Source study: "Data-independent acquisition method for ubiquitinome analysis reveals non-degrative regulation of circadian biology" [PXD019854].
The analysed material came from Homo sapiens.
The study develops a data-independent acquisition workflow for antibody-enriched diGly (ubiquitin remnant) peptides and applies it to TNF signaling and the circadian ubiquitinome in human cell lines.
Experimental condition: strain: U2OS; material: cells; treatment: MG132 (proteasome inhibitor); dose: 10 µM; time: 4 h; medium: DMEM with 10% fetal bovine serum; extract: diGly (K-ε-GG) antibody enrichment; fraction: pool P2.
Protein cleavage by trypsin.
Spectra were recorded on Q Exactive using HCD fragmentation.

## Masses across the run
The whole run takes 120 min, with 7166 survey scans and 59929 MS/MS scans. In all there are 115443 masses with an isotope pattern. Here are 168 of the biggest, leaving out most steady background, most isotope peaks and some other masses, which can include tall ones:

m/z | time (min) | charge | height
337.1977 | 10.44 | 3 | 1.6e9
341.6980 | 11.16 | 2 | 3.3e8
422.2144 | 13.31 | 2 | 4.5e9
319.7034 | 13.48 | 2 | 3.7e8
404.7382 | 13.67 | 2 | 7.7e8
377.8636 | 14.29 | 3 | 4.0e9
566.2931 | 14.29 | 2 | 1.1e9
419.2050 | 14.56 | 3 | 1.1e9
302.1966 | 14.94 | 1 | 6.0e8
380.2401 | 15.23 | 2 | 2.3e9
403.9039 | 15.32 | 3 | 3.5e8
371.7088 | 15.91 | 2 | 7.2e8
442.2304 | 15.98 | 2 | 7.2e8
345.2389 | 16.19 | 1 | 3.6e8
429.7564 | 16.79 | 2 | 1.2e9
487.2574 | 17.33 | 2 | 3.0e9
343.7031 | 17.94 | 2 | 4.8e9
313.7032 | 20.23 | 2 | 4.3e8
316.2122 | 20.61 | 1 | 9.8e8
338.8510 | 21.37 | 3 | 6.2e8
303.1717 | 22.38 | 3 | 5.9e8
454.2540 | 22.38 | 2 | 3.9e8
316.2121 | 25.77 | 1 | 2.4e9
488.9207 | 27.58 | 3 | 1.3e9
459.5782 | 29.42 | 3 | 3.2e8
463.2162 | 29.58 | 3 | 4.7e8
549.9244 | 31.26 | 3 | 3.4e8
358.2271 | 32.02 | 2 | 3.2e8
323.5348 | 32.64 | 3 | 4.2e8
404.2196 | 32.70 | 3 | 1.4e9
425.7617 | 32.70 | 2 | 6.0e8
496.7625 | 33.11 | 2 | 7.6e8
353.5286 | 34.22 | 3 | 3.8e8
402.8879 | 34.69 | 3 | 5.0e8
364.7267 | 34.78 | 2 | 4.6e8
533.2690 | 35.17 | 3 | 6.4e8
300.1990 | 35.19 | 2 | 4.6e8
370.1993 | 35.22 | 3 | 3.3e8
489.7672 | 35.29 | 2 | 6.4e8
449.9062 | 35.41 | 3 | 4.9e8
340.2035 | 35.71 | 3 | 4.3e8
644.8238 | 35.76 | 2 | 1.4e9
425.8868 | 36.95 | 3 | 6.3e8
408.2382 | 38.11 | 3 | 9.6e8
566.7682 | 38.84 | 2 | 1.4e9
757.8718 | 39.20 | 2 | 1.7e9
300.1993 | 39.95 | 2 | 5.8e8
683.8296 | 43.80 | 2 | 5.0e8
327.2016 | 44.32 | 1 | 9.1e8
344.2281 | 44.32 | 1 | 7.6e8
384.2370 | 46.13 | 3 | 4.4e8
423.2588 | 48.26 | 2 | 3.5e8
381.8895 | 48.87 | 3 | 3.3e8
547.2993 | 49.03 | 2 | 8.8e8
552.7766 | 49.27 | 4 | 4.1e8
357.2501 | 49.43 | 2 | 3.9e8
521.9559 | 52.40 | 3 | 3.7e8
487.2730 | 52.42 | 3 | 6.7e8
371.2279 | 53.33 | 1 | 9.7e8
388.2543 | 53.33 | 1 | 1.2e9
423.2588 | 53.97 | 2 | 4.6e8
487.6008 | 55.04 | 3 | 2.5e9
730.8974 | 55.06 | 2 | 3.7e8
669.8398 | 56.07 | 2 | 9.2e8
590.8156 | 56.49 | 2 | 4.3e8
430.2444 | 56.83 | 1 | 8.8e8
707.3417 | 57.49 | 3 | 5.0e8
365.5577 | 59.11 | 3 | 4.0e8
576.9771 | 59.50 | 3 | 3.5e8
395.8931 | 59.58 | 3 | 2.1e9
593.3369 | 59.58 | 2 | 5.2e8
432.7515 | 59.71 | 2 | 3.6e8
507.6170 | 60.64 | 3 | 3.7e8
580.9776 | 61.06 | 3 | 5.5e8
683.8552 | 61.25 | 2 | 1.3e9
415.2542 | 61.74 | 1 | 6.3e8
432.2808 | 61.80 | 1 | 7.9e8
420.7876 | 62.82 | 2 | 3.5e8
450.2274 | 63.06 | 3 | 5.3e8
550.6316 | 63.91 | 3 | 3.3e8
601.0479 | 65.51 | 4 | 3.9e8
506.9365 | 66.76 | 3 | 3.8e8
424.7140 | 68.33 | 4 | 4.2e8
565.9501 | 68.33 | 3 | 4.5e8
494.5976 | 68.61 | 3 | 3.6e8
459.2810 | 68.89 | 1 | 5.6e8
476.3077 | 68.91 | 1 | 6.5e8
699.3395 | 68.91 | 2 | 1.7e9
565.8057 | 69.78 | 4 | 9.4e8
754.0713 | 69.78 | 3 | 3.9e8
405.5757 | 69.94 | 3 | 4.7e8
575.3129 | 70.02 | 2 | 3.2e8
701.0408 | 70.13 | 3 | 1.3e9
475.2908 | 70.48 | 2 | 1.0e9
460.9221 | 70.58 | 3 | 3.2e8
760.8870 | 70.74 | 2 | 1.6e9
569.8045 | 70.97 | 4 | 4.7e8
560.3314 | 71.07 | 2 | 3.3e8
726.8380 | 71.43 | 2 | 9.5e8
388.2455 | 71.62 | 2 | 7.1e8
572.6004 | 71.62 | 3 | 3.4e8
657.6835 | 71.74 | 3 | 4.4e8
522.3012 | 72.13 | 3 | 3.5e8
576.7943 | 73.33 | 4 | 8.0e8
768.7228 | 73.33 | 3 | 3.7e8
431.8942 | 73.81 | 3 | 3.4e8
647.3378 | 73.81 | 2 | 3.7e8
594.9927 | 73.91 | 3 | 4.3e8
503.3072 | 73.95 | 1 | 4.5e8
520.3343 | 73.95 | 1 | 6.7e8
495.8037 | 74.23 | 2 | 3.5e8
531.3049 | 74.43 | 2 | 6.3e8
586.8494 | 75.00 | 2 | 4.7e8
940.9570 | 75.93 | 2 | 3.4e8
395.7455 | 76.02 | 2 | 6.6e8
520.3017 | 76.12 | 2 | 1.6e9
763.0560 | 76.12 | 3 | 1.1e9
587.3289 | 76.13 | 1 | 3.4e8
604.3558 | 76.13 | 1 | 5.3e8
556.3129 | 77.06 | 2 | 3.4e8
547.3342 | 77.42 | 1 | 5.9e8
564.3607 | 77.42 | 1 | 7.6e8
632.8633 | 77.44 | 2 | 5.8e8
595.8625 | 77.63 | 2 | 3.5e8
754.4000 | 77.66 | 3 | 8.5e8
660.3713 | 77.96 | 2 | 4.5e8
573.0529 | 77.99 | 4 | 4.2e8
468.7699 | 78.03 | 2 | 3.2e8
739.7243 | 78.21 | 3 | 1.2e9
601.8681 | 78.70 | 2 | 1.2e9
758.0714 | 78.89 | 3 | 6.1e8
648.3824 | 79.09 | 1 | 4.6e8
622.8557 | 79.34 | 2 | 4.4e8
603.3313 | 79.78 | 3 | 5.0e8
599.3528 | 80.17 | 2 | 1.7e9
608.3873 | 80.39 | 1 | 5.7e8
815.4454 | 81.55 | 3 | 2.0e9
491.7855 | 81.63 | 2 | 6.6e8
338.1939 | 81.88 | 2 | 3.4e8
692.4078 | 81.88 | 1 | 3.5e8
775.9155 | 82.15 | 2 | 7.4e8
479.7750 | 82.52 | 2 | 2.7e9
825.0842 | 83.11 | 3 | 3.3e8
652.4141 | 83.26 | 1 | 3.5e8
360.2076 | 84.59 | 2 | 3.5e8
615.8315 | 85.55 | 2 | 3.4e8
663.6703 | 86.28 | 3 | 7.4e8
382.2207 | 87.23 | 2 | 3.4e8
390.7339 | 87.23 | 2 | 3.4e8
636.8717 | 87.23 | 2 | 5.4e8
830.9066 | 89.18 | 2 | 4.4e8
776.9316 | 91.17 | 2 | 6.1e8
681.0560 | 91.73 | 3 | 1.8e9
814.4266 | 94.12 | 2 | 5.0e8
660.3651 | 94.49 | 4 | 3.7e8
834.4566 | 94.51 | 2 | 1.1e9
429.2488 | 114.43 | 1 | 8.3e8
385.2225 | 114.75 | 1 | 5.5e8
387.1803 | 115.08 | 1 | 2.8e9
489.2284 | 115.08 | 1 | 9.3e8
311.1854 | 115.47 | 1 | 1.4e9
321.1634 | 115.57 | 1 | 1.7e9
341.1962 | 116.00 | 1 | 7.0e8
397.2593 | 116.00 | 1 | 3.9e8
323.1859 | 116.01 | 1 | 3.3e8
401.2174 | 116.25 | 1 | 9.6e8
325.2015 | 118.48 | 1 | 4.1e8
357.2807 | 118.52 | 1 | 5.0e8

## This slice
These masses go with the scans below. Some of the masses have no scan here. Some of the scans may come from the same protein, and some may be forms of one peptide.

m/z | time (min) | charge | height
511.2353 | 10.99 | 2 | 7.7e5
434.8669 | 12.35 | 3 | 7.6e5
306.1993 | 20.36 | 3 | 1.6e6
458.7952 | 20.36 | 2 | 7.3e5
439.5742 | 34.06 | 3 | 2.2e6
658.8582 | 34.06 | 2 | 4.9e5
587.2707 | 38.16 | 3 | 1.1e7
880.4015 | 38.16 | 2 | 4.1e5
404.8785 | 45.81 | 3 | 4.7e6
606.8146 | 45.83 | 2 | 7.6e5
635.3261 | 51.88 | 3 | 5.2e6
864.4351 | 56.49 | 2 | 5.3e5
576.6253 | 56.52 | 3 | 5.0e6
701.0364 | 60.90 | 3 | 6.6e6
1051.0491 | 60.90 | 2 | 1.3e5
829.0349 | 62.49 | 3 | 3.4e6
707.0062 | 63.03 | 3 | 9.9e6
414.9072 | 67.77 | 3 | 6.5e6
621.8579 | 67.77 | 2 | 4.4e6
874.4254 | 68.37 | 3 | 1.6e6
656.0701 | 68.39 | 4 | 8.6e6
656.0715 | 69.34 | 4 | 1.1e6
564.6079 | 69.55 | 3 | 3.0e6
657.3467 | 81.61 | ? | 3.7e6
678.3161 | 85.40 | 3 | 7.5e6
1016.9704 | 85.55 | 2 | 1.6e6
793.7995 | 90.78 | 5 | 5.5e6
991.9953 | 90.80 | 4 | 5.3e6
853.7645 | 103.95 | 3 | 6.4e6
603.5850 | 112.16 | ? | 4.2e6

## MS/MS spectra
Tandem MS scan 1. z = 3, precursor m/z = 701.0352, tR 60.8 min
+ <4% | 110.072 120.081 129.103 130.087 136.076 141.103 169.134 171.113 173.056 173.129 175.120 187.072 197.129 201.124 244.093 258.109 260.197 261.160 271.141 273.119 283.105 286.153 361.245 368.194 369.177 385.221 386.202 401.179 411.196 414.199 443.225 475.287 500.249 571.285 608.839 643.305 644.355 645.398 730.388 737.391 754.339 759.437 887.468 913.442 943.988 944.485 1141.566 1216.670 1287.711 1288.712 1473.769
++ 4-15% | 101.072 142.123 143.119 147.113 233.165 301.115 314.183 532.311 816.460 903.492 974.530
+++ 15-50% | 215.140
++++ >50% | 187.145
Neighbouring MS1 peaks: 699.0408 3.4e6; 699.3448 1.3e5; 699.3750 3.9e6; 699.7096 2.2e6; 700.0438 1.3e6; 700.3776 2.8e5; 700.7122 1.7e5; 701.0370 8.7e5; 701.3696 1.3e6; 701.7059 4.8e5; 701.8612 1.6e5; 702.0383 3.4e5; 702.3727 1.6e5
Likeliest peptide: TIGDQLGEAK[GG]ASGNLGNTLK
Match probability: 0.99
From: G-protein-signaling modulator 2 (GPSM2, P81274)
Marked peaks: 101.07 = imm(Q) | 129.10 = y1-H2O | 130.09 = y1-NH3 | 143.12 = internal IG-CO | 147.11 = y1 | 171.11 = internal IG | 173.06 = internal GD | 187.07 = internal GE | 187.15 = a2 | 197.13 = b2-H2O | 215.14 = b2 | 244.09 = internal DQ | 258.11 = internal GEA | 260.20 = y2 | 273.12 = internal GNT | 301.12 = internal GDQ | 314.18 = internal AK[GG] | 361.25 = y3 | 369.18 = b4-H2O | 385.22 = internal AK[GG]A | 386.20 = internal LGNT | 414.20 = internal IGDQ | 443.23 = internal EAK[GG] | 475.29 = y4 | 500.25 = internal GEAK[GG] | 532.31 = y5 | 608.84 = y11²⁺ | 644.36 = y12²⁺ | 645.40 = y6 | 737.39 = y14²⁺ | 759.44 = y7 | 816.46 = y8 | 903.49 = y9 | 943.99 = y18²⁺ | 944.49 = y18²⁺ iso1 | 974.53 = y10 | 1216.67 = y11 | 1287.71 = y12 | 1288.71 = y12 iso1 | 1473.77 = y14

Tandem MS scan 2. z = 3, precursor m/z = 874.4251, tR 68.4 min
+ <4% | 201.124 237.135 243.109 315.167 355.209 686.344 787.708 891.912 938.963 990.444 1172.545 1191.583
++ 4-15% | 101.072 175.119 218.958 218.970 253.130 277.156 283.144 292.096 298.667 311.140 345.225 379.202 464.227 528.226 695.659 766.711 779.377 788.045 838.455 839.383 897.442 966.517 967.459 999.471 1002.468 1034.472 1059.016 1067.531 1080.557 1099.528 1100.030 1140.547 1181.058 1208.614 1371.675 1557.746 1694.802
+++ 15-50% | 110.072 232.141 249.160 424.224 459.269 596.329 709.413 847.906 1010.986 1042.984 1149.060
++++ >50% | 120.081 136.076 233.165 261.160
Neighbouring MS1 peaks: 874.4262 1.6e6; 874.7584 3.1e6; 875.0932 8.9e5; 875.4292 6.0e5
Likeliest peptide: LFYLSGM[Oxidation]VHGEYQNQEIHNLGR
Match probability: 0.99
From: Ribosome biogenesis protein BMS1 homolog (BMS1, Q14692)
Marked peaks: 101.07 = imm(Q) | 110.07 = imm(H) | 120.08 = imm(F) | 136.08 = imm(Y) | 175.12 = y1 | 201.12 = internal LS | 232.14 = y2 | 233.17 = a2 | 237.14 = internal VH | 243.11 = internal QN | 249.16 = internal YL-CO | 261.16 = b2 | 277.16 = internal YL | 283.14 = internal FY-CO | 292.10 = internal SGM[Oxidation] | 298.67 = y5²⁺ | 311.14 = internal FY | 345.23 = y3 | 355.21 = y6²⁺ | 424.22 = b3 | 459.27 = y4 | 596.33 = y5 | 686.34 = y11²⁺ | 709.41 = y6 | 779.38 = y13²⁺ | 787.71 = y20³⁺ | 788.05 = y20³⁺ iso1 | 838.46 = y7 | 847.91 = y14²⁺ | 897.44 = y15²⁺ | 966.52 = y8 | 999.47 = y17²⁺ | 1010.99 = y18-CH4SO²⁺ | 1034.47 = y18-NH3²⁺ | 1042.98 = y18²⁺ | 1067.53 = y19-CH4SO²⁺ | 1080.56 = y9 | 1099.53 = y19²⁺ | 1100.03 = y19²⁺ iso1 | 1149.06 = y20-CH4SO²⁺ | 1172.55 = y20-NH3²⁺ | 1181.06 = y20²⁺ | 1191.58 = y10-NH3 | 1208.61 = y10 | 1371.68 = y11 | 1557.75 = y13 | 1694.80 = y14

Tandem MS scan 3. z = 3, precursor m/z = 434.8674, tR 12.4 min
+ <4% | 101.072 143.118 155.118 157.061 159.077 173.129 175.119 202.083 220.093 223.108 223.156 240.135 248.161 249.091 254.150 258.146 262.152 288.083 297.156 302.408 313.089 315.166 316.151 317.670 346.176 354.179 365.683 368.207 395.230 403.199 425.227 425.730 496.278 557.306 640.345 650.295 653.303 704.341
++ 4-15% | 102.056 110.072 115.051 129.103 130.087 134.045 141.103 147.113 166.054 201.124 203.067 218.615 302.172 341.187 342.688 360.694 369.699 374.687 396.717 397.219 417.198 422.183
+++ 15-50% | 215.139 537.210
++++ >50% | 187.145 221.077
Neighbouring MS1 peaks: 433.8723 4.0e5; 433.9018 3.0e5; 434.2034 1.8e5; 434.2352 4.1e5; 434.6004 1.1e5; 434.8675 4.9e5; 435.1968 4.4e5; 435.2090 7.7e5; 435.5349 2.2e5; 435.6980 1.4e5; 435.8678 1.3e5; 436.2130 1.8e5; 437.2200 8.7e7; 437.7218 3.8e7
Likeliest peptide: HK[GG]ADSLDC[Carbamidomethyl]SR
Match probability: 0.90
From: Ribosome biogenesis protein BMS1 homolog (BMS1, Q14692)
Marked peaks: 110.07 = imm(H) | 175.12 = y1 | 262.15 = y2 | 422.18 = y3 | 537.21 = y4 | 650.30 = y5 | 653.30 = b5

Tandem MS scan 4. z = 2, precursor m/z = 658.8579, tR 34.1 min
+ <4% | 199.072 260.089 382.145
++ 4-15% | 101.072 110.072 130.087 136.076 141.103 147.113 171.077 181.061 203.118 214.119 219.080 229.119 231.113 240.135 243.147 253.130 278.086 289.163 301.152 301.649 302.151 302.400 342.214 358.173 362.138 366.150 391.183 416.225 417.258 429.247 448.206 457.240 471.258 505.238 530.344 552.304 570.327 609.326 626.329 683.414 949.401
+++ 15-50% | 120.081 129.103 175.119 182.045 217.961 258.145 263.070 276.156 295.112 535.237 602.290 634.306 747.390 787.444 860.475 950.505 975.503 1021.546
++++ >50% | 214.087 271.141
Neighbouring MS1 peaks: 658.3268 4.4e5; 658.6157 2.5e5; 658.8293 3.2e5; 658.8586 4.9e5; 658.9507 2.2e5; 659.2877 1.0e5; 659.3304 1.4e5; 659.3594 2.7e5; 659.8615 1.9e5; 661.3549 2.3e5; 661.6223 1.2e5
Likeliest peptide: VK[GG]DLIVSGDEK
Match probability: 0.99
From: Gem-associated protein 5 (GEMIN5, Q8TEQ6)
Marked peaks: 129.10 = y1-H2O | 130.09 = y1-NH3 | 147.11 = y1 | 258.15 = y2-H2O | 260.09 = internal SGD | 276.16 = y2 | 342.21 = b2 | 391.18 = y3 | 429.25 = a3 | 448.21 = y4 | 457.24 = b3 | 471.26 = internal K[GG]DL | 535.24 = y5 | 570.33 = b4 | 609.33 = y10²⁺ | 634.31 = y6 | 683.41 = b5 | 747.39 = y7 | 860.48 = y8 | 975.50 = y9

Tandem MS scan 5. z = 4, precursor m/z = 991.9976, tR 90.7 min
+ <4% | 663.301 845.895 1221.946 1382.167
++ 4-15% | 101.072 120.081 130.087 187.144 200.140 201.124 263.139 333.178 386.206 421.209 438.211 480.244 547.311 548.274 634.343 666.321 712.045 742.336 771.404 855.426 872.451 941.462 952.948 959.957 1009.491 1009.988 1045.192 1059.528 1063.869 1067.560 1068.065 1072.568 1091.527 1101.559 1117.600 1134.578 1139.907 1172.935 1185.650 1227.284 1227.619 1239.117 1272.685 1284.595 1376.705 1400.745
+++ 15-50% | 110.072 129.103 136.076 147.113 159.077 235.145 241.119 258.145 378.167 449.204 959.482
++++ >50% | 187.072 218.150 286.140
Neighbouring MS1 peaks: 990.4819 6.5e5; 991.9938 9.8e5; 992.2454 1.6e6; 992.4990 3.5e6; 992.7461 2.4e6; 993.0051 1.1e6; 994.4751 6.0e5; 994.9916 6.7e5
Likeliest peptide: DAVYVDLGGSHVFQDEVGPTHELVQSLISTHSTIDAK
Match probability: 0.99
From: Ribosome biogenesis protein BMS1 homolog (BMS1, Q14692)
Marked peaks: 101.07 = imm(Q) | 110.07 = imm(H) | 120.08 = imm(F) | 129.10 = y1-H2O | 130.09 = y1-NH3 | 136.08 = imm(Y) | 147.11 = y1 | 159.08 = a2 | 187.07 = b2 | 200.14 = y2-H2O | 201.12 = y2-NH3 | 218.15 = y2 | 235.15 = internal VY-CO | 258.15 = a3 | 263.14 = internal VY | 286.14 = b3 | 333.18 = y3 | 378.17 = internal YVD | 386.21 = y7²⁺ | 421.21 = a4 | 449.20 = b4 | 480.24 = y9²⁺ | 547.31 = y5 | 548.27 = b5 | 634.34 = y6 | 663.30 = b6 | 712.05 = y20³⁺ | 771.40 = y7 | 855.43 = y8-NH3 | 872.45 = y8 | 959.48 = y9 | 1063.87 = y30³⁺ | 1067.56 = y20²⁺ | 1068.07 = y20²⁺ iso1 | 1072.57 = y10 | 1101.56 = y31³⁺ | 1139.91 = y32³⁺ | 1172.94 = y33³⁺ | 1185.65 = y11 | 1227.28 = y34³⁺ | 1227.62 = y34³⁺ iso1 | 1272.69 = y12 | 1376.71 = y25²⁺ | 1400.75 = y13

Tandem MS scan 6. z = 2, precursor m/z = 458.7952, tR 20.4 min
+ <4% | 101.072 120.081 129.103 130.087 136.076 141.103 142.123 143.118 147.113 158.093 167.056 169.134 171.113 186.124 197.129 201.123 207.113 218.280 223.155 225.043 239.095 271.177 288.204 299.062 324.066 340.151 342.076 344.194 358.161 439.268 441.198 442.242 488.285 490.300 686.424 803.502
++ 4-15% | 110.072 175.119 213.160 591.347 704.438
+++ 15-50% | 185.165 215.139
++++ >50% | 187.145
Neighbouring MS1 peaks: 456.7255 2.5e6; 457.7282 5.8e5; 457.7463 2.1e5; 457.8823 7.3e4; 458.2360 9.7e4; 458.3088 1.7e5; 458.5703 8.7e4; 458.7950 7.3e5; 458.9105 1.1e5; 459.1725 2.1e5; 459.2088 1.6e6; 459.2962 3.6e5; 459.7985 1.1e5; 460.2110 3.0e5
Likeliest peptide: IVLTK[GG]TK
Match probability: 0.99
From: NudC domain-containing protein 2 (NUDCD2, Q8WVJ2)
Marked peaks: 129.10 = y1-H2O | 130.09 = y1-NH3 | 147.11 = y1 | 185.17 = a2 | 213.16 = b2 | 490.30 = y3 | 591.35 = y4 | 686.42 = y5-H2O | 704.44 = y5 | 803.50 = y6

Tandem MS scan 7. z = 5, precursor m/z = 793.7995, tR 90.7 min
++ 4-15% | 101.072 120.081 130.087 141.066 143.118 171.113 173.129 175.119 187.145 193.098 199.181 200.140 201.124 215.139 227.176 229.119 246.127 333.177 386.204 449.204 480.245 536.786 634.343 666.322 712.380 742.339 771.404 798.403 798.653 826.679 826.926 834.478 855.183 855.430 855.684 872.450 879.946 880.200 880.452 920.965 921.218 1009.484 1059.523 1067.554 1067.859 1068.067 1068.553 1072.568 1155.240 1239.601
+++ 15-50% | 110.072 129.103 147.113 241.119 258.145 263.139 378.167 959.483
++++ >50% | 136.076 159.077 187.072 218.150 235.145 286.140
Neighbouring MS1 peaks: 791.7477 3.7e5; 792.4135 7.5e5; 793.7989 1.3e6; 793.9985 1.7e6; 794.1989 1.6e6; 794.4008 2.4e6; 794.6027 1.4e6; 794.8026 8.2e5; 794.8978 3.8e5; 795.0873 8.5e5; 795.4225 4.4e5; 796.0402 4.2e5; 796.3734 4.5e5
The same neutral mass as scan 5, in a different charge state and at about the same time. Recurring here: scan 5's y6, y7, y7²⁺, y8, y9, y9²⁺, y10 and y20²⁺.
Likeliest peptide: DAVYVDLGGSHVFQDEVGPTHELVQSLISTHSTIDAK
Match probability: 0.90
From: Ribosome biogenesis protein BMS1 homolog (BMS1, Q14692)
Marked peaks: 101.07 = imm(Q) | 110.07 = imm(H) | 120.08 = imm(F) | 129.10 = y1-H2O | 130.09 = y1-NH3 | 136.08 = imm(Y) | 143.12 = internal AV-CO | 147.11 = y1 | 159.08 = a2 | 171.11 = internal AV | 187.07 = b2 | 187.15 = internal TI-CO | 199.18 = internal LI-CO | 200.14 = y2-H2O | 201.12 = y2-NH3 | 215.14 = internal TI | 218.15 = y2 | 227.18 = internal LI | 229.12 = internal DL | 235.15 = internal VY-CO | 258.15 = a3 | 263.14 = internal VY | 286.14 = b3 | 333.18 = y3 | 378.17 = internal YVD | 386.20 = y7²⁺ | 449.20 = b4 | 480.25 = y9²⁺ | 536.79 = y10²⁺ | 634.34 = y6 | 771.40 = y7 | 855.43 = y8-NH3 | 872.45 = y8 | 959.48 = y9 | 1067.55 = y20²⁺ | 1072.57 = y10

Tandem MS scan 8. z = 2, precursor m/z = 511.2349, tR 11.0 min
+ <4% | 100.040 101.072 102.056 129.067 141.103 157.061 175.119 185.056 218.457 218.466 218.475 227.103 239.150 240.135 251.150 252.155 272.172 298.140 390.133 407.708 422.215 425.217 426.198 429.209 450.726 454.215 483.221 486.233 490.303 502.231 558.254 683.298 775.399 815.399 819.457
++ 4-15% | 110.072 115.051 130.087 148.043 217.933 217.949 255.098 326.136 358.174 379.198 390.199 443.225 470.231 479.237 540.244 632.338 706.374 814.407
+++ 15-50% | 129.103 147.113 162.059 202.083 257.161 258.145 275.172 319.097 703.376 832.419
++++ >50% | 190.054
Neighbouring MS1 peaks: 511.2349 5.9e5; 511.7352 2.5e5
Likeliest peptide: [Acetyl]-M[Oxidation]EAK[GG]DQK
Match probability: 0.99
From: Ribosome biogenesis protein BMS1 homolog (BMS1, Q14692)
Marked peaks: 101.07 = imm(Q) | 102.06 = imm(E) | 129.10 = y1-H2O | 130.09 = y1-NH3 | 147.11 = y1 | 162.06 = a1 | 190.05 = b1 | 255.10 = b2-CH4SO | 257.16 = y2-H2O | 258.15 = y2-NH3 | 275.17 = y2 | 319.10 = b2 | 326.14 = b3-CH4SO | 358.17 = internal K[GG]D | 390.13 = b3 | 390.20 = y3 | 407.71 = y6-H2O²⁺ | 425.22 = internal EAK[GG]-H2O | 429.21 = internal AK[GG]D | 443.23 = internal EAK[GG] | 479.24 = prec-CH4SO²⁺ | 486.23 = internal K[GG]DQ | 502.23 = prec-H2O²⁺ | 558.25 = internal EAK[GG]D | 632.34 = y4 | 683.30 = b5-CH4SO | 703.38 = y5 | 814.41 = y6-H2O | 815.40 = y6-NH3 | 832.42 = y6

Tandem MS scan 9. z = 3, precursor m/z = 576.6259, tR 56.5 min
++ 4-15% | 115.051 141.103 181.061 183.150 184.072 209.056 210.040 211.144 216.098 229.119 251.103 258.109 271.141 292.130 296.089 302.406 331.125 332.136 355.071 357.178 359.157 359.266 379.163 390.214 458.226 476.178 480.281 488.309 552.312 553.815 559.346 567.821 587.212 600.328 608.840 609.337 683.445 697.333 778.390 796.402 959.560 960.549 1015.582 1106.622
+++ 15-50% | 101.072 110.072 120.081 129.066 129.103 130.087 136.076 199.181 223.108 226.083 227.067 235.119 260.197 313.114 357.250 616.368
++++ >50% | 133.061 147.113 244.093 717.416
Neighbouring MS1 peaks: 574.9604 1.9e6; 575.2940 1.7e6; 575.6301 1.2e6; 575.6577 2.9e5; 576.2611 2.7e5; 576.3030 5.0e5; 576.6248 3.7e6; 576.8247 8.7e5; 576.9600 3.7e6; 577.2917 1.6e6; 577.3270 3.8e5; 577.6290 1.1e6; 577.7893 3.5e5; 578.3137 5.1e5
Likeliest peptide: DQSYQFK[GG]TGAEVLK
Match probability: 0.99
From: Protein rogdi homolog (ROGDI, Q9GZN7)
Marked peaks: 101.07 = imm(Q) | 120.08 = imm(F) | 129.07 = internal GA | 129.10 = y1-H2O | 130.09 = y1-NH3 | 136.08 = imm(Y) | 147.11 = y1 | 216.10 = a2 | 223.11 = internal SY-CO | 226.08 = b2-H2O | 227.07 = b2-NH3 | 229.12 = internal EV | 244.09 = b2 | 251.10 = internal SY | 258.11 = internal GAE | 260.20 = y2 | 292.13 = internal YQ | 313.11 = b3-H2O | 331.13 = b3 | 357.18 = internal GAEV | 359.16 = internal TGAE | 359.27 = y3 | 379.16 = internal QSY | 390.21 = internal FK[GG] | 476.18 = b4-H2O | 480.28 = y8²⁺ | 488.31 = y4 | 553.82 = y9²⁺ | 559.35 = y5 | 608.84 = y10-H2O²⁺ | 609.34 = y10-NH3²⁺ | 616.37 = y6 | 717.42 = y7 | 959.56 = y8 | 1106.62 = y9
Another precursor seems to contribute: HPDIYAVPIK [z=2] - 235.12 = b2 | 357.25 = y3 | 697.33 = b6 | 796.40 = b7 | 1015.58 = y9

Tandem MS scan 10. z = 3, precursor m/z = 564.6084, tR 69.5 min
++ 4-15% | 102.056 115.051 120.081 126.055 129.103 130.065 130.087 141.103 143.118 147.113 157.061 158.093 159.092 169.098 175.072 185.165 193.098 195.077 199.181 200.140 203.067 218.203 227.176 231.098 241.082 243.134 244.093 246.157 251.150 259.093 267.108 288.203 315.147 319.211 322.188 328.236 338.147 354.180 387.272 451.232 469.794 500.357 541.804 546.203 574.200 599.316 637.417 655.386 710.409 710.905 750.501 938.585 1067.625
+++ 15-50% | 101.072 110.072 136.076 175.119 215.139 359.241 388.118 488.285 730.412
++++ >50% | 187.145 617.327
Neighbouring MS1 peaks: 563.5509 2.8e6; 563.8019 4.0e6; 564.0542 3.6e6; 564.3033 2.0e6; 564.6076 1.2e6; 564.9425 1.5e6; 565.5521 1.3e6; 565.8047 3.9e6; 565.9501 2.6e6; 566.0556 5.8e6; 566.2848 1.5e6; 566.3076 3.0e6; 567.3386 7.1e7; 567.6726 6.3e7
Likeliest peptide: EEM[Oxidation]WQK[GG]IEELAR
Match probability: 0.99
From: Serine/threonine-protein phosphatase 2A 56 kDa regulatory subunit delta isoform (PPP2R5D, Q14738)
Marked peaks: 101.07 = imm(Q) | 102.06 = a1 | 158.09 = y1-NH3 | 159.09 = imm(W) | 175.12 = y1 | 231.10 = a2 | 241.08 = b2-H2O | 246.16 = y2 | 259.09 = b2 | 359.24 = y3 | 388.12 = b3-H2O | 488.29 = y4 | 541.80 = y8-H2O²⁺ | 574.20 = b4-H2O | 599.32 = y5-H2O | 617.33 = y5 | 730.41 = y6

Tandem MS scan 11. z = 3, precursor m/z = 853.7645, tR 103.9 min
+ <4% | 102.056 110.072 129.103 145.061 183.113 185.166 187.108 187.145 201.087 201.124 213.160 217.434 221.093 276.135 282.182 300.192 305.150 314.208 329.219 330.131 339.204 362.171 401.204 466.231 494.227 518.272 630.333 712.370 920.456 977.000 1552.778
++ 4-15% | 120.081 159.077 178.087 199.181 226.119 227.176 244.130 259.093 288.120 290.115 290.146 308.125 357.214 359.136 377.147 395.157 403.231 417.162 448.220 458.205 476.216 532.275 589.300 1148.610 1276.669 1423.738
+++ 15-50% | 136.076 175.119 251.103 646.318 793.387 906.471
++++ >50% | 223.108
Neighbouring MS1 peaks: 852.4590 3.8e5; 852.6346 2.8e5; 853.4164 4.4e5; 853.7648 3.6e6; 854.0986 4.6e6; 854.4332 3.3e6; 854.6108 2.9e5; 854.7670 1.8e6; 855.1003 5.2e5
Likeliest peptide: SYGSVLLSAEEFQK[GG]LFNELDR
Match probability: 0.99
From: Two pore channel protein 2 (TPCN2, Q8NHX9)
Marked peaks: 102.06 = imm(E) | 120.08 = imm(F) | 136.08 = imm(Y) | 145.06 = internal GS | 159.08 = internal SA | 175.12 = y1 | 183.11 = internal LS-H2O | 185.17 = internal VL-CO | 187.11 = internal SV | 199.18 = internal LL-CO | 201.09 = internal AE | 201.12 = internal LS | 213.16 = internal VL | 221.09 = internal YG | 223.11 = a2 | 226.12 = internal GSV-H2O | 227.18 = internal LL | 244.13 = internal GSV | 251.10 = b2 | 259.09 = internal EE | 276.14 = internal FQ | 282.18 = internal SVL-H2O | 288.12 = internal SAE | 290.12 = b3-H2O | 290.15 = y2 | 300.19 = internal SVL | 308.13 = b3 | 314.21 = internal LLS | 330.13 = internal AEE | 357.21 = internal GSVL | 377.15 = b4-H2O | 395.16 = b4 | 401.20 = internal LSAE | 403.23 = y3 | 417.16 = internal SAEE | 466.23 = a5 | 476.22 = b5-H2O | 494.23 = b5 | 518.27 = internal FQK[GG] | 532.28 = y4 | 589.30 = b6-H2O | 646.32 = y5 | 712.37 = y10²⁺ | 793.39 = y6 | 906.47 = y7 | 920.46 = y14²⁺ | 977.00 = y15²⁺ | 1148.61 = y8 | 1276.67 = y9 | 1423.74 = y10 | 1552.78 = y11

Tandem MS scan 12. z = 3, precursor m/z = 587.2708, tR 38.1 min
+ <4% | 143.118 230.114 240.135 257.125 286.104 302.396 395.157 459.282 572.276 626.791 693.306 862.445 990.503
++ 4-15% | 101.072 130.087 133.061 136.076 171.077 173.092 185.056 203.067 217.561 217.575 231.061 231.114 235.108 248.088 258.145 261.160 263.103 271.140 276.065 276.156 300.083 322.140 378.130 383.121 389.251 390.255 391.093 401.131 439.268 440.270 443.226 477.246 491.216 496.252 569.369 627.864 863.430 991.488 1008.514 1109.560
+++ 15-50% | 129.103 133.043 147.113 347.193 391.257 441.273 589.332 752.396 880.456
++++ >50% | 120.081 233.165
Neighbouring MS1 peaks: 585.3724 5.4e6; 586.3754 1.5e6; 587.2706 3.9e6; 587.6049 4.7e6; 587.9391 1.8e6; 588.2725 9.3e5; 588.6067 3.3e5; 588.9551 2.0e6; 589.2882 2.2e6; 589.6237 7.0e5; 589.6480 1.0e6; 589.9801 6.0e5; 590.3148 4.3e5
Likeliest peptide: LFDDC[Carbamidomethyl]TQQYK[GG]AEK
Match probability: 0.99
From: Serine/threonine-protein phosphatase 2A 56 kDa regulatory subunit delta isoform (PPP2R5D, Q14738)
Marked peaks: 101.07 = imm(Q) | 120.08 = imm(F) | 129.10 = y1-H2O | 130.09 = y1-NH3 | 133.04 = imm(C(cam)) | 136.08 = imm(Y) | 147.11 = y1 | 203.07 = internal DD-CO | 230.11 = internal TQ | 231.06 = internal DD | 233.17 = a2 | 235.11 = internal FD-CO | 257.13 = internal QQ | 258.15 = y2-H2O | 261.16 = b2 | 263.10 = internal FD | 276.07 = internal DC[Carbamidomethyl] | 276.16 = y2 | 347.19 = y3 | 378.13 = internal FDD | 391.09 = internal DDC[Carbamidomethyl] | 443.23 = internal K[GG]AE | 477.25 = internal YK[GG]A | 491.22 = b4 | 496.25 = y7-NH3²⁺ | 589.33 = y4 | 626.79 = y9-NH3²⁺ | 752.40 = y5 | 862.45 = y6-H2O | 863.43 = y6-NH3 | 880.46 = y6 | 990.50 = y7-H2O | 991.49 = y7-NH3 | 1008.51 = y7 | 1109.56 = y8

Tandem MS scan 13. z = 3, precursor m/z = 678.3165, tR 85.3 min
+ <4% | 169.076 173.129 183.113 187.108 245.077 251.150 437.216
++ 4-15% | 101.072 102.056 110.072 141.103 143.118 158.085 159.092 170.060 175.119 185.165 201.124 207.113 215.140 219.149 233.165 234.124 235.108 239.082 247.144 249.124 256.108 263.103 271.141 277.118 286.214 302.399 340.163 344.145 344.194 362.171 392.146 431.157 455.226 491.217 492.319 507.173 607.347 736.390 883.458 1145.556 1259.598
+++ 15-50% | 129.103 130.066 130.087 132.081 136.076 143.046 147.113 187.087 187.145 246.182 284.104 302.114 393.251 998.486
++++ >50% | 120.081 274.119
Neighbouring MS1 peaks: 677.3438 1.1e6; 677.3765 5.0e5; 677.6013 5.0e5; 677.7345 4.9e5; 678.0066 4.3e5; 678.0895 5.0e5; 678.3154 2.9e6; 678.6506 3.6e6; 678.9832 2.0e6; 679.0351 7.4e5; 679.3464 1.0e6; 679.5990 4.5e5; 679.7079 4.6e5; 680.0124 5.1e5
Likeliest peptide: DWETK[GG]NFDFEDVFVK
Match probability: 0.99
From: NADH dehydrogenase [ubiquinone] 1 alpha subcomplex subunit 9, mitochondrial (NDUFA9, Q16795)
Marked peaks: 102.06 = imm(E) | 120.08 = imm(F) | 129.10 = y1-H2O | 130.09 = y1-NH3 | 147.11 = y1 | 159.09 = imm(W) | 219.15 = internal VF-CO | 235.11 = internal FD-CO | 245.08 = internal ED | 246.18 = y2 | 247.14 = internal VF | 249.12 = internal FE-CO | 263.10 = internal FD | 274.12 = a2 | 277.12 = internal FE | 284.10 = b2-H2O | 302.11 = b2 | 344.15 = internal EDV | 344.19 = internal TK[GG] | 362.17 = internal DVF | 392.15 = internal DFE | 393.25 = y3 | 431.16 = b3 | 491.22 = internal FEDV | 492.32 = y4 | 507.17 = internal DFED | 607.35 = y5 | 736.39 = y6 | 883.46 = y7 | 998.49 = y8 | 1145.56 = y9 | 1259.60 = y10

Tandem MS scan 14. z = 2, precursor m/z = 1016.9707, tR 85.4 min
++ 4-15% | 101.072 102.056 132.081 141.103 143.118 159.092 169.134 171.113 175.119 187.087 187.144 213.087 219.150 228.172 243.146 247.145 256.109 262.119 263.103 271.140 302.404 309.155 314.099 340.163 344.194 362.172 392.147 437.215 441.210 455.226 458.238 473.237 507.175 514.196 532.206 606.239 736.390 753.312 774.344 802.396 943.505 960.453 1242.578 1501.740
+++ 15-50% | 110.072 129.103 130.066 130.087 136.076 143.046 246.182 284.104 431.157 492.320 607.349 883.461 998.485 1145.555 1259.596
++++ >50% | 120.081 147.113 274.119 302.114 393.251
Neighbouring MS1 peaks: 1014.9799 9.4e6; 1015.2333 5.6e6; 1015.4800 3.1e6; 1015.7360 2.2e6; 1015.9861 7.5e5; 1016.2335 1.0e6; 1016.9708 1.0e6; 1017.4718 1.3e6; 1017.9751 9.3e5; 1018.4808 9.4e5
The same neutral mass as scan 13, in a different charge state and at about the same time. Shared peaks include scan 13's y3, y4, y5, y6, y7, y8, y9 and y10.
Likeliest peptide: DWETK[GG]NFDFEDVFVK
Match probability: 0.99
From: NADH dehydrogenase [ubiquinone] 1 alpha subcomplex subunit 9, mitochondrial (NDUFA9, Q16795)
Marked peaks: 102.06 = imm(E) | 120.08 = imm(F) | 129.10 = y1-H2O | 130.09 = y1-NH3 | 147.11 = y1 | 159.09 = imm(W) | 219.15 = internal VF-CO | 228.17 = y2-H2O | 246.18 = y2 | 247.15 = internal VF | 262.12 = internal NF | 263.10 = internal FD | 274.12 = a2 | 284.10 = b2-H2O | 302.11 = b2 | 344.19 = internal TK[GG] | 362.17 = internal DVF | 392.15 = internal DFE | 393.25 = y3 | 431.16 = b3 | 455.23 = internal ETK[GG]-H2O | 458.24 = internal TK[GG]N | 473.24 = internal ETK[GG] | 492.32 = y4 | 507.18 = internal DFED | 514.20 = b4-H2O | 532.21 = b4 | 607.35 = y5 | 736.39 = y6 | 774.34 = b5 | 883.46 = y7 | 998.49 = y8 | 1145.56 = y9 | 1242.58 = y10-NH3 | 1259.60 = y10 | 1501.74 = y11

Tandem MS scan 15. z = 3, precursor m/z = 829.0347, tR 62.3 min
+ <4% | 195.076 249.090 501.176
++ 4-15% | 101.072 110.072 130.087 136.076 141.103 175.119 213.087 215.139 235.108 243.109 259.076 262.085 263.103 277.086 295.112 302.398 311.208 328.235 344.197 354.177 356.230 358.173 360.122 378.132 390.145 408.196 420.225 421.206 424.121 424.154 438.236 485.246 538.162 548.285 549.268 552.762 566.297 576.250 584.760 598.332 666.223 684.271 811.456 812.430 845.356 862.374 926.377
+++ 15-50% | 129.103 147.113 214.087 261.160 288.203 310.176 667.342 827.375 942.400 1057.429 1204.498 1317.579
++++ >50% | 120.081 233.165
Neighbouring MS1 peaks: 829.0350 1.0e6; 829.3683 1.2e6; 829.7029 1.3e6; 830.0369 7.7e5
Likeliest peptide: LFM[Oxidation]EM[Oxidation]NQK[GG]LFDDC[Carbamidomethyl]TQQYK
Match probability: 0.99
From: Serine/threonine-protein phosphatase 2A 56 kDa regulatory subunit delta isoform (PPP2R5D, Q14738)
Marked peaks: 101.07 = imm(Q) | 120.08 = imm(F) | 129.10 = y1-H2O | 130.09 = y1-NH3 | 136.08 = imm(Y) | 147.11 = y1 | 233.17 = a2 | 235.11 = internal FD-CO | 243.11 = internal NQ | 249.09 = internal M[Oxidation]E-CO | 259.08 = internal M[Oxidation]E-H2O | 261.16 = b2 | 262.09 = internal M[Oxidation]N | 263.10 = internal FD | 277.09 = internal M[Oxidation]E | 295.11 = internal FM[Oxidation] | 310.18 = y2 | 328.24 = internal K[GG]L-CO | 344.20 = b3-CH4SO | 356.23 = internal K[GG]L | 358.17 = internal TQQ | 378.13 = internal FDD | 390.15 = internal M[Oxidation]NQ | 408.20 = b3 | 420.23 = y3-H2O | 421.21 = y3-NH3 | 424.12 = internal M[Oxidation]EM[Oxidation] | 424.15 = internal FM[Oxidation]E | 438.24 = y3 | 485.25 = internal NQK[GG] | 538.16 = internal M[Oxidation]EM[Oxidation]N | 548.29 = y4-H2O | 549.27 = y4-NH3 | 566.30 = y4 | 576.25 = b8-NH3²⁺ | 584.76 = b8²⁺ | 598.33 = internal NQK[GG]L | 667.34 = y5 | 684.27 = b5 | 827.38 = y6 | 862.37 = b7-CH4SO | 926.38 = b7 | 942.40 = y7 | 1057.43 = y8 | 1204.50 = y9 | 1317.58 = y10

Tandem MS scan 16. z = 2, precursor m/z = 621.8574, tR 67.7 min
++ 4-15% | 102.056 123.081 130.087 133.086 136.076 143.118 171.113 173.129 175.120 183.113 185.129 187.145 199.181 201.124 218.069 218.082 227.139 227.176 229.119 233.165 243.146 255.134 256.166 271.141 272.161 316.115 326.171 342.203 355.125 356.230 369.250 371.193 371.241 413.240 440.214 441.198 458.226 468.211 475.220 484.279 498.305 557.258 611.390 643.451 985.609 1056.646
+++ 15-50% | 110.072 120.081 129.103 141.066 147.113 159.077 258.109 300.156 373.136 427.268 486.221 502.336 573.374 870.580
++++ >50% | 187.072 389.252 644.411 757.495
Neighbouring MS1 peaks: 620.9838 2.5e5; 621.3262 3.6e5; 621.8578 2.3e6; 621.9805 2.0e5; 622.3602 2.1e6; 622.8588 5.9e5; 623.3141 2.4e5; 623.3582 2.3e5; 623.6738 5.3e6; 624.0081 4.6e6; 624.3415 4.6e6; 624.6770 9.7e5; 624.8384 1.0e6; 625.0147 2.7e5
Likeliest peptide: GEADILAALK[GG]K
Match probability: 0.99
From: Tripartite motif-containing protein 26 (TRIM26, Q12899)
Marked peaks: 102.06 = imm(E) | 129.10 = y1-H2O | 130.09 = y1-NH3 | 147.11 = y1 | 159.08 = a2 | 185.13 = internal LA | 187.07 = b2 | 199.18 = internal IL-CO | 201.12 = internal DI-CO | 227.18 = internal IL | 229.12 = internal DI | 256.17 = internal LAA | 258.11 = b3 | 300.16 = internal ADI | 316.12 = internal EAD | 342.20 = internal DIL | 355.13 = b4-H2O | 356.23 = internal LK[GG] | 369.25 = internal ILAA | 371.24 = y2-H2O | 373.14 = b4 | 389.25 = y2 | 413.24 = internal ADIL | 427.27 = internal ALK[GG] | 458.23 = a5 | 468.21 = b5-H2O | 486.22 = b5 | 498.31 = internal AALK[GG] | 502.34 = y3 | 573.37 = y4 | 644.41 = y5 | 757.50 = y6 | 870.58 = y7 | 985.61 = y8 | 1056.65 = y9

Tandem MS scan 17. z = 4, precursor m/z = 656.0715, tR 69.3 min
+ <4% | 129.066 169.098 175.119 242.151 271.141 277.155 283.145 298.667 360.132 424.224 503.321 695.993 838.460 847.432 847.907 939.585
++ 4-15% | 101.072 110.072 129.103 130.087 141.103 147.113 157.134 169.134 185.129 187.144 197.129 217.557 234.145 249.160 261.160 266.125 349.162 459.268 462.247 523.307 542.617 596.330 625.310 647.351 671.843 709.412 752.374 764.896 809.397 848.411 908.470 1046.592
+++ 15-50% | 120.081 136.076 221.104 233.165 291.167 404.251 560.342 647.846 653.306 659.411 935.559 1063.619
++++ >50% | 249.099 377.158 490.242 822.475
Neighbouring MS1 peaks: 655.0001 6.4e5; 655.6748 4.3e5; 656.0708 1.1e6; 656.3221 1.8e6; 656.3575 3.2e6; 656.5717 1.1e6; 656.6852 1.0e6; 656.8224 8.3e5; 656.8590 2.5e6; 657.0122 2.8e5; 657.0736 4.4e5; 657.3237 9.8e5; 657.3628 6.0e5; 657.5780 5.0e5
The same neutral mass as scan 2, in a different charge state. Recurring here: scan 2's b3, y1, y4, y5, y5²⁺, y6, y7 and y14²⁺.
Likeliest peptide: LFYLSGM[Oxidation]VHGEYQNQEIHNLGR
Match probability: 0.90
From: Ribosome biogenesis protein BMS1 homolog (BMS1, Q14692)
Marked peaks: 101.07 = imm(Q) | 110.07 = imm(H) | 120.08 = imm(F) | 136.08 = imm(Y) | 175.12 = y1 | 233.17 = a2 | 261.16 = b2 | 298.67 = y5²⁺ | 424.22 = b3 | 459.27 = y4 | 596.33 = y5 | 709.41 = y6 | 838.46 = y7 | 847.91 = y14²⁺ | 848.41 = y14²⁺ iso1

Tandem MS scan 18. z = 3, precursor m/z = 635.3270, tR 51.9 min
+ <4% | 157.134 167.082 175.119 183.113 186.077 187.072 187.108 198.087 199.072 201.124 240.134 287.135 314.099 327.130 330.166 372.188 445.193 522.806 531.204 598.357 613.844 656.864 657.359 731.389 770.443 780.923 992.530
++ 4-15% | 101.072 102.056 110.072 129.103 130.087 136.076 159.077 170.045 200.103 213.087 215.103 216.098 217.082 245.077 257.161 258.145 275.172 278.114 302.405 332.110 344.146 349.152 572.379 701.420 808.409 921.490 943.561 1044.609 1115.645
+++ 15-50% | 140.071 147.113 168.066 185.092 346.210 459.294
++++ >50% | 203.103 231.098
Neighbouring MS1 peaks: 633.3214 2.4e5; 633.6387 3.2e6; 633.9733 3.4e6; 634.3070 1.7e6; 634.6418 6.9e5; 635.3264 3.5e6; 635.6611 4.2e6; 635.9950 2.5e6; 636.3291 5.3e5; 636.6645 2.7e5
Likeliest peptide: TEVDESQATK[GG]EILAQK
Match probability: 0.99
From: Disks large-associated protein 5 (DLGAP5, Q15398)
Marked peaks: 101.07 = imm(Q) | 102.06 = imm(E) | 129.10 = y1-H2O | 130.09 = y1-NH3 | 147.11 = y1 | 187.11 = internal VD-CO | 198.09 = internal SQ-H2O | 199.07 = internal ES-H2O | 200.10 = internal QA | 203.10 = a2 | 213.09 = b2-H2O | 215.10 = internal VD | 216.10 = internal SQ | 217.08 = internal ES | 231.10 = b2 | 245.08 = internal DE | 257.16 = y2-H2O | 258.15 = y2-NH3 | 275.17 = y2 | 287.14 = internal SQA | 314.10 = internal DES-H2O | 330.17 = b3 | 332.11 = internal DES | 344.15 = internal EVD | 346.21 = y3 | 372.19 = internal K[GG]E | 445.19 = b4 | 459.29 = y4 | 522.81 = y8²⁺ | 572.38 = y5 | 598.36 = internal K[GG]EIL | 613.84 = y10-NH3²⁺ | 656.86 = y11-H2O²⁺ | 657.36 = y11-NH3²⁺ | 701.42 = y6 | 943.56 = y7 | 1044.61 = y8 | 1115.65 = y9

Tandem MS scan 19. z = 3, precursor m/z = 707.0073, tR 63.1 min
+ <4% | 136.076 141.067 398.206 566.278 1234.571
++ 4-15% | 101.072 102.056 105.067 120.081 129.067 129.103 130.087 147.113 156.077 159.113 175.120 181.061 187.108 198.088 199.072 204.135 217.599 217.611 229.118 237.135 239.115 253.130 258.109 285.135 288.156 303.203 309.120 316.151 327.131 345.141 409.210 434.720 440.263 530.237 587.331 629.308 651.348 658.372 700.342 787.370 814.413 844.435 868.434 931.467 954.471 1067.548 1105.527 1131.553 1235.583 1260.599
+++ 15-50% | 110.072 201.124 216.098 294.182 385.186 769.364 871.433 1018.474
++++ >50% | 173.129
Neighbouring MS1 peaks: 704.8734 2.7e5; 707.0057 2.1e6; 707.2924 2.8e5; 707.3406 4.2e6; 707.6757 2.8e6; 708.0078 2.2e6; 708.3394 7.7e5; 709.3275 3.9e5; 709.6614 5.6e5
Likeliest peptide: SLSQEGASVEIM[Oxidation]GYK[GG]DFK
Match probability: 0.99
From: DNA dC->dU-editing enzyme APOBEC-3F (APOBEC3F, Q8IUX4)
Marked peaks: 101.07 = imm(Q) | 102.06 = imm(E) | 120.08 = imm(F) | 129.07 = internal GA | 129.10 = y1-H2O | 130.09 = y1-NH3 | 136.08 = imm(Y) | 147.11 = y1 | 159.11 = internal SV-CO | 173.13 = a2 | 187.11 = internal SV | 198.09 = internal SQ-H2O | 201.12 = b2 | 216.10 = internal SQ | 229.12 = internal VE | 258.11 = internal QE | 288.16 = b3 | 294.18 = y2 | 316.15 = internal SVE | 327.13 = internal SQE-H2O | 345.14 = internal SQE | 398.21 = b4-H2O | 409.21 = y3 | 566.28 = y8²⁺ | 651.35 = y4 | 814.41 = y5 | 871.43 = y6 | 954.47 = y7-CH4SO | 1018.47 = y7 | 1131.55 = y8 | 1260.60 = y9

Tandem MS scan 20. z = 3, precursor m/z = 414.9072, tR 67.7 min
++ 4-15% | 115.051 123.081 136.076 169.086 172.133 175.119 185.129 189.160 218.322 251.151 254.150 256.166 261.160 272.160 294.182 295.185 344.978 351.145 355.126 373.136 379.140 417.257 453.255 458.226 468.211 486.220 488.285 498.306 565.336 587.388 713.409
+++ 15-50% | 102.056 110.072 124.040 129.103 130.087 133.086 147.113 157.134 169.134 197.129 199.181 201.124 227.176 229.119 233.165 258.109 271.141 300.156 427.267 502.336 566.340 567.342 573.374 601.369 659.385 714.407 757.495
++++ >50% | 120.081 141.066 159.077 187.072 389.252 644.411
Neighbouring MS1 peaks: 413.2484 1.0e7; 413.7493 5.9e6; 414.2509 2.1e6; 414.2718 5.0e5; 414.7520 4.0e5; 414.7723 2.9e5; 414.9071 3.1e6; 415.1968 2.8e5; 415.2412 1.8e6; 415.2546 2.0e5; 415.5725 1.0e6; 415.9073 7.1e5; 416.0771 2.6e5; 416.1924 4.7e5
Same neutral mass as scan 16, in a different charge state and at about the same time. The peaks in common include scan 16's b4, b5, y1, y2, y3, y4, y5 and y6.
Likeliest peptide: GEADILAALK[GG]K
Match probability: 0.99
From: Tripartite motif-containing protein 26 (TRIM26, Q12899)
Marked peaks: 102.06 = imm(E) | 129.10 = y1-H2O | 130.09 = y1-NH3 | 147.11 = y1 | 159.08 = a2 | 187.07 = b2 | 256.17 = internal LAA | 258.11 = b3 | 300.16 = internal ADI | 355.13 = b4-H2O | 373.14 = b4 | 389.25 = y2 | 427.27 = internal ALK[GG] | 458.23 = a5 | 468.21 = b5-H2O | 486.22 = b5 | 498.31 = internal AALK[GG] | 502.34 = y3 | 573.37 = y4 | 644.41 = y5 | 757.50 = y6

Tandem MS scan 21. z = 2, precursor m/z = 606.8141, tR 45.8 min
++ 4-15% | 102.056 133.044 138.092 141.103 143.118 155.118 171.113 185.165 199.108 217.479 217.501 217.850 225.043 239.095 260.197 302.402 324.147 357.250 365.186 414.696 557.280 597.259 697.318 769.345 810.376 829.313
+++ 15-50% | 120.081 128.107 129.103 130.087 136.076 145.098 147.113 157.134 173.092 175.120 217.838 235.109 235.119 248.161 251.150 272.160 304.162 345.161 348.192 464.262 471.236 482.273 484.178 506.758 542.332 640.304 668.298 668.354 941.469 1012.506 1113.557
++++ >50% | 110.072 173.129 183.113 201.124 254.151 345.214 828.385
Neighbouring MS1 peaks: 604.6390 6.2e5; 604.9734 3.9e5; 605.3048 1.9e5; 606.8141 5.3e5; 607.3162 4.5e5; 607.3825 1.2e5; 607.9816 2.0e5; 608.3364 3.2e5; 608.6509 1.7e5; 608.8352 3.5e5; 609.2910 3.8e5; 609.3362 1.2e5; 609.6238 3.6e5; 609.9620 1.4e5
Likeliest peptide: VTALC[Carbamidomethyl]WHPTK
Match probability: 0.99
From: Gem-associated protein 5 (GEMIN5, Q8TEQ6)
Marked peaks: 110.07 = imm(H) | 129.10 = y1-H2O | 130.09 = y1-NH3 | 133.04 = imm(C(cam)) | 145.10 = internal TA-CO | 147.11 = y1 | 171.11 = internal PT-CO | 173.09 = internal TA | 173.13 = a2 | 183.11 = b2-H2O | 199.11 = internal PT | 201.12 = b2 | 235.12 = internal HP | 248.16 = y2 | 254.15 = b3-H2O | 272.16 = b3 | 324.15 = internal WH | 345.16 = internal ALC[Carbamidomethyl] | 345.21 = y3 | 414.70 = y6²⁺ | 464.26 = y4-H2O | 471.24 = y7²⁺ | 482.27 = y4 | 484.18 = internal C[Carbamidomethyl]WH | 506.76 = y8²⁺ | 557.28 = y9²⁺ | 597.26 = internal LC[Carbamidomethyl]WH | 668.35 = y5 | 810.38 = y6-H2O | 828.39 = y6 | 941.47 = y7 | 1012.51 = y8 | 1113.56 = y9

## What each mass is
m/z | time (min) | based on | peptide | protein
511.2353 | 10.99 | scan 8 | [Acetyl]-M[Oxidation]EAK[GG]DQK | BMS1
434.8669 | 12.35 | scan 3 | HK[GG]ADSLDC[Carbamidomethyl]SR | BMS1
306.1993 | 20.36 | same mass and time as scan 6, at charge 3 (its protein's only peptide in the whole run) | IVLTK[GG]TK | NUDCD2 (rests on one peptide)
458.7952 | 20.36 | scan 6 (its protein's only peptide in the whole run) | IVLTK[GG]TK | NUDCD2 (rests on one peptide)
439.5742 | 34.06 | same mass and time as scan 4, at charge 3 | VK[GG]DLIVSGDEK | GEMIN5
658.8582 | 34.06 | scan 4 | VK[GG]DLIVSGDEK | GEMIN5
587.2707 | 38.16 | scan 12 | LFDDC[Carbamidomethyl]TQQYK[GG]AEK | PPP2R5D
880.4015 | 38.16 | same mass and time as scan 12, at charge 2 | LFDDC[Carbamidomethyl]TQQYK[GG]AEK | PPP2R5D
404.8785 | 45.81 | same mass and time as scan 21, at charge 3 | VTALC[Carbamidomethyl]WHPTK | GEMIN5
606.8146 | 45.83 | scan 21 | VTALC[Carbamidomethyl]WHPTK | GEMIN5
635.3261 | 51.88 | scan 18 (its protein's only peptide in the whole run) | TEVDESQATK[GG]EILAQK | DLGAP5 (rests on one peptide)
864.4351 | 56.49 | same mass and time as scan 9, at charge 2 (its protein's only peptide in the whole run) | DQSYQFK[GG]TGAEVLK | ROGDI (rests on one peptide)
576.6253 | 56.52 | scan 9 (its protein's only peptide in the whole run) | DQSYQFK[GG]TGAEVLK | ROGDI (rests on one peptide)
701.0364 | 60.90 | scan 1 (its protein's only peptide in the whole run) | TIGDQLGEAK[GG]ASGNLGNTLK | GPSM2 (rests on one peptide)
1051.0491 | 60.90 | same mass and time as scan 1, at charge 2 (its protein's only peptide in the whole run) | TIGDQLGEAK[GG]ASGNLGNTLK | GPSM2 (rests on one peptide)
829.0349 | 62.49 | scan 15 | LFM[Oxidation]EM[Oxidation]NQK[GG]LFDDC[Carbamidomethyl]TQQYK | PPP2R5D
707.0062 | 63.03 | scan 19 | SLSQEGASVEIM[Oxidation]GYK[GG]DFK | APOBEC3F
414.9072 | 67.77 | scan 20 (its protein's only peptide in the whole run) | GEADILAALK[GG]K | TRIM26 (rests on one peptide)
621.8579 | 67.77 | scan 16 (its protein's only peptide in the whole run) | GEADILAALK[GG]K | TRIM26 (rests on one peptide)
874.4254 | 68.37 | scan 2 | LFYLSGM[Oxidation]VHGEYQNQEIHNLGR | BMS1
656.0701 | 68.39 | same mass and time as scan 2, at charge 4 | LFYLSGM[Oxidation]VHGEYQNQEIHNLGR | BMS1
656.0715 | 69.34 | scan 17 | LFYLSGM[Oxidation]VHGEYQNQEIHNLGR | BMS1
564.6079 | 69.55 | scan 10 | EEM[Oxidation]WQK[GG]IEELAR | PPP2R5D
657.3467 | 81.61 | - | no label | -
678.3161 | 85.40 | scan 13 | DWETK[GG]NFDFEDVFVK | NDUFA9
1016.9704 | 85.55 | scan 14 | DWETK[GG]NFDFEDVFVK | NDUFA9
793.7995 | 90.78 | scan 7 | DAVYVDLGGSHVFQDEVGPTHELVQSLISTHSTIDAK | BMS1
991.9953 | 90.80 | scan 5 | DAVYVDLGGSHVFQDEVGPTHELVQSLISTHSTIDAK | BMS1
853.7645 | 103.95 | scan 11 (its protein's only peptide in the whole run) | SYGSVLLSAEEFQK[GG]LFNELDR | TPCN2 (rests on one peptide)
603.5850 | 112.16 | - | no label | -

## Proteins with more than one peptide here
- Scans 2, 3, 5, 7, 8 and 17: 4 peptides of Ribosome biogenesis protein BMS1 homolog (BMS1, Q14692). These scans cover residues 1-7, 216-237, 350-386 and 727-736 of its 1282 residues.
- Scans 4 and 21: 2 peptides of Gem-associated protein 5 (GEMIN5, Q8TEQ6). These scans cover residues 121-131 and 429-438 of its 1508 residues.
- Scans 10, 12 and 15: 3 peptides of Serine/threonine-protein phosphatase 2A 56 kDa regulatory subunit delta isoform (PPP2R5D, Q14738). These scans cover residues 472-492 and 503-514 of its 602 residues.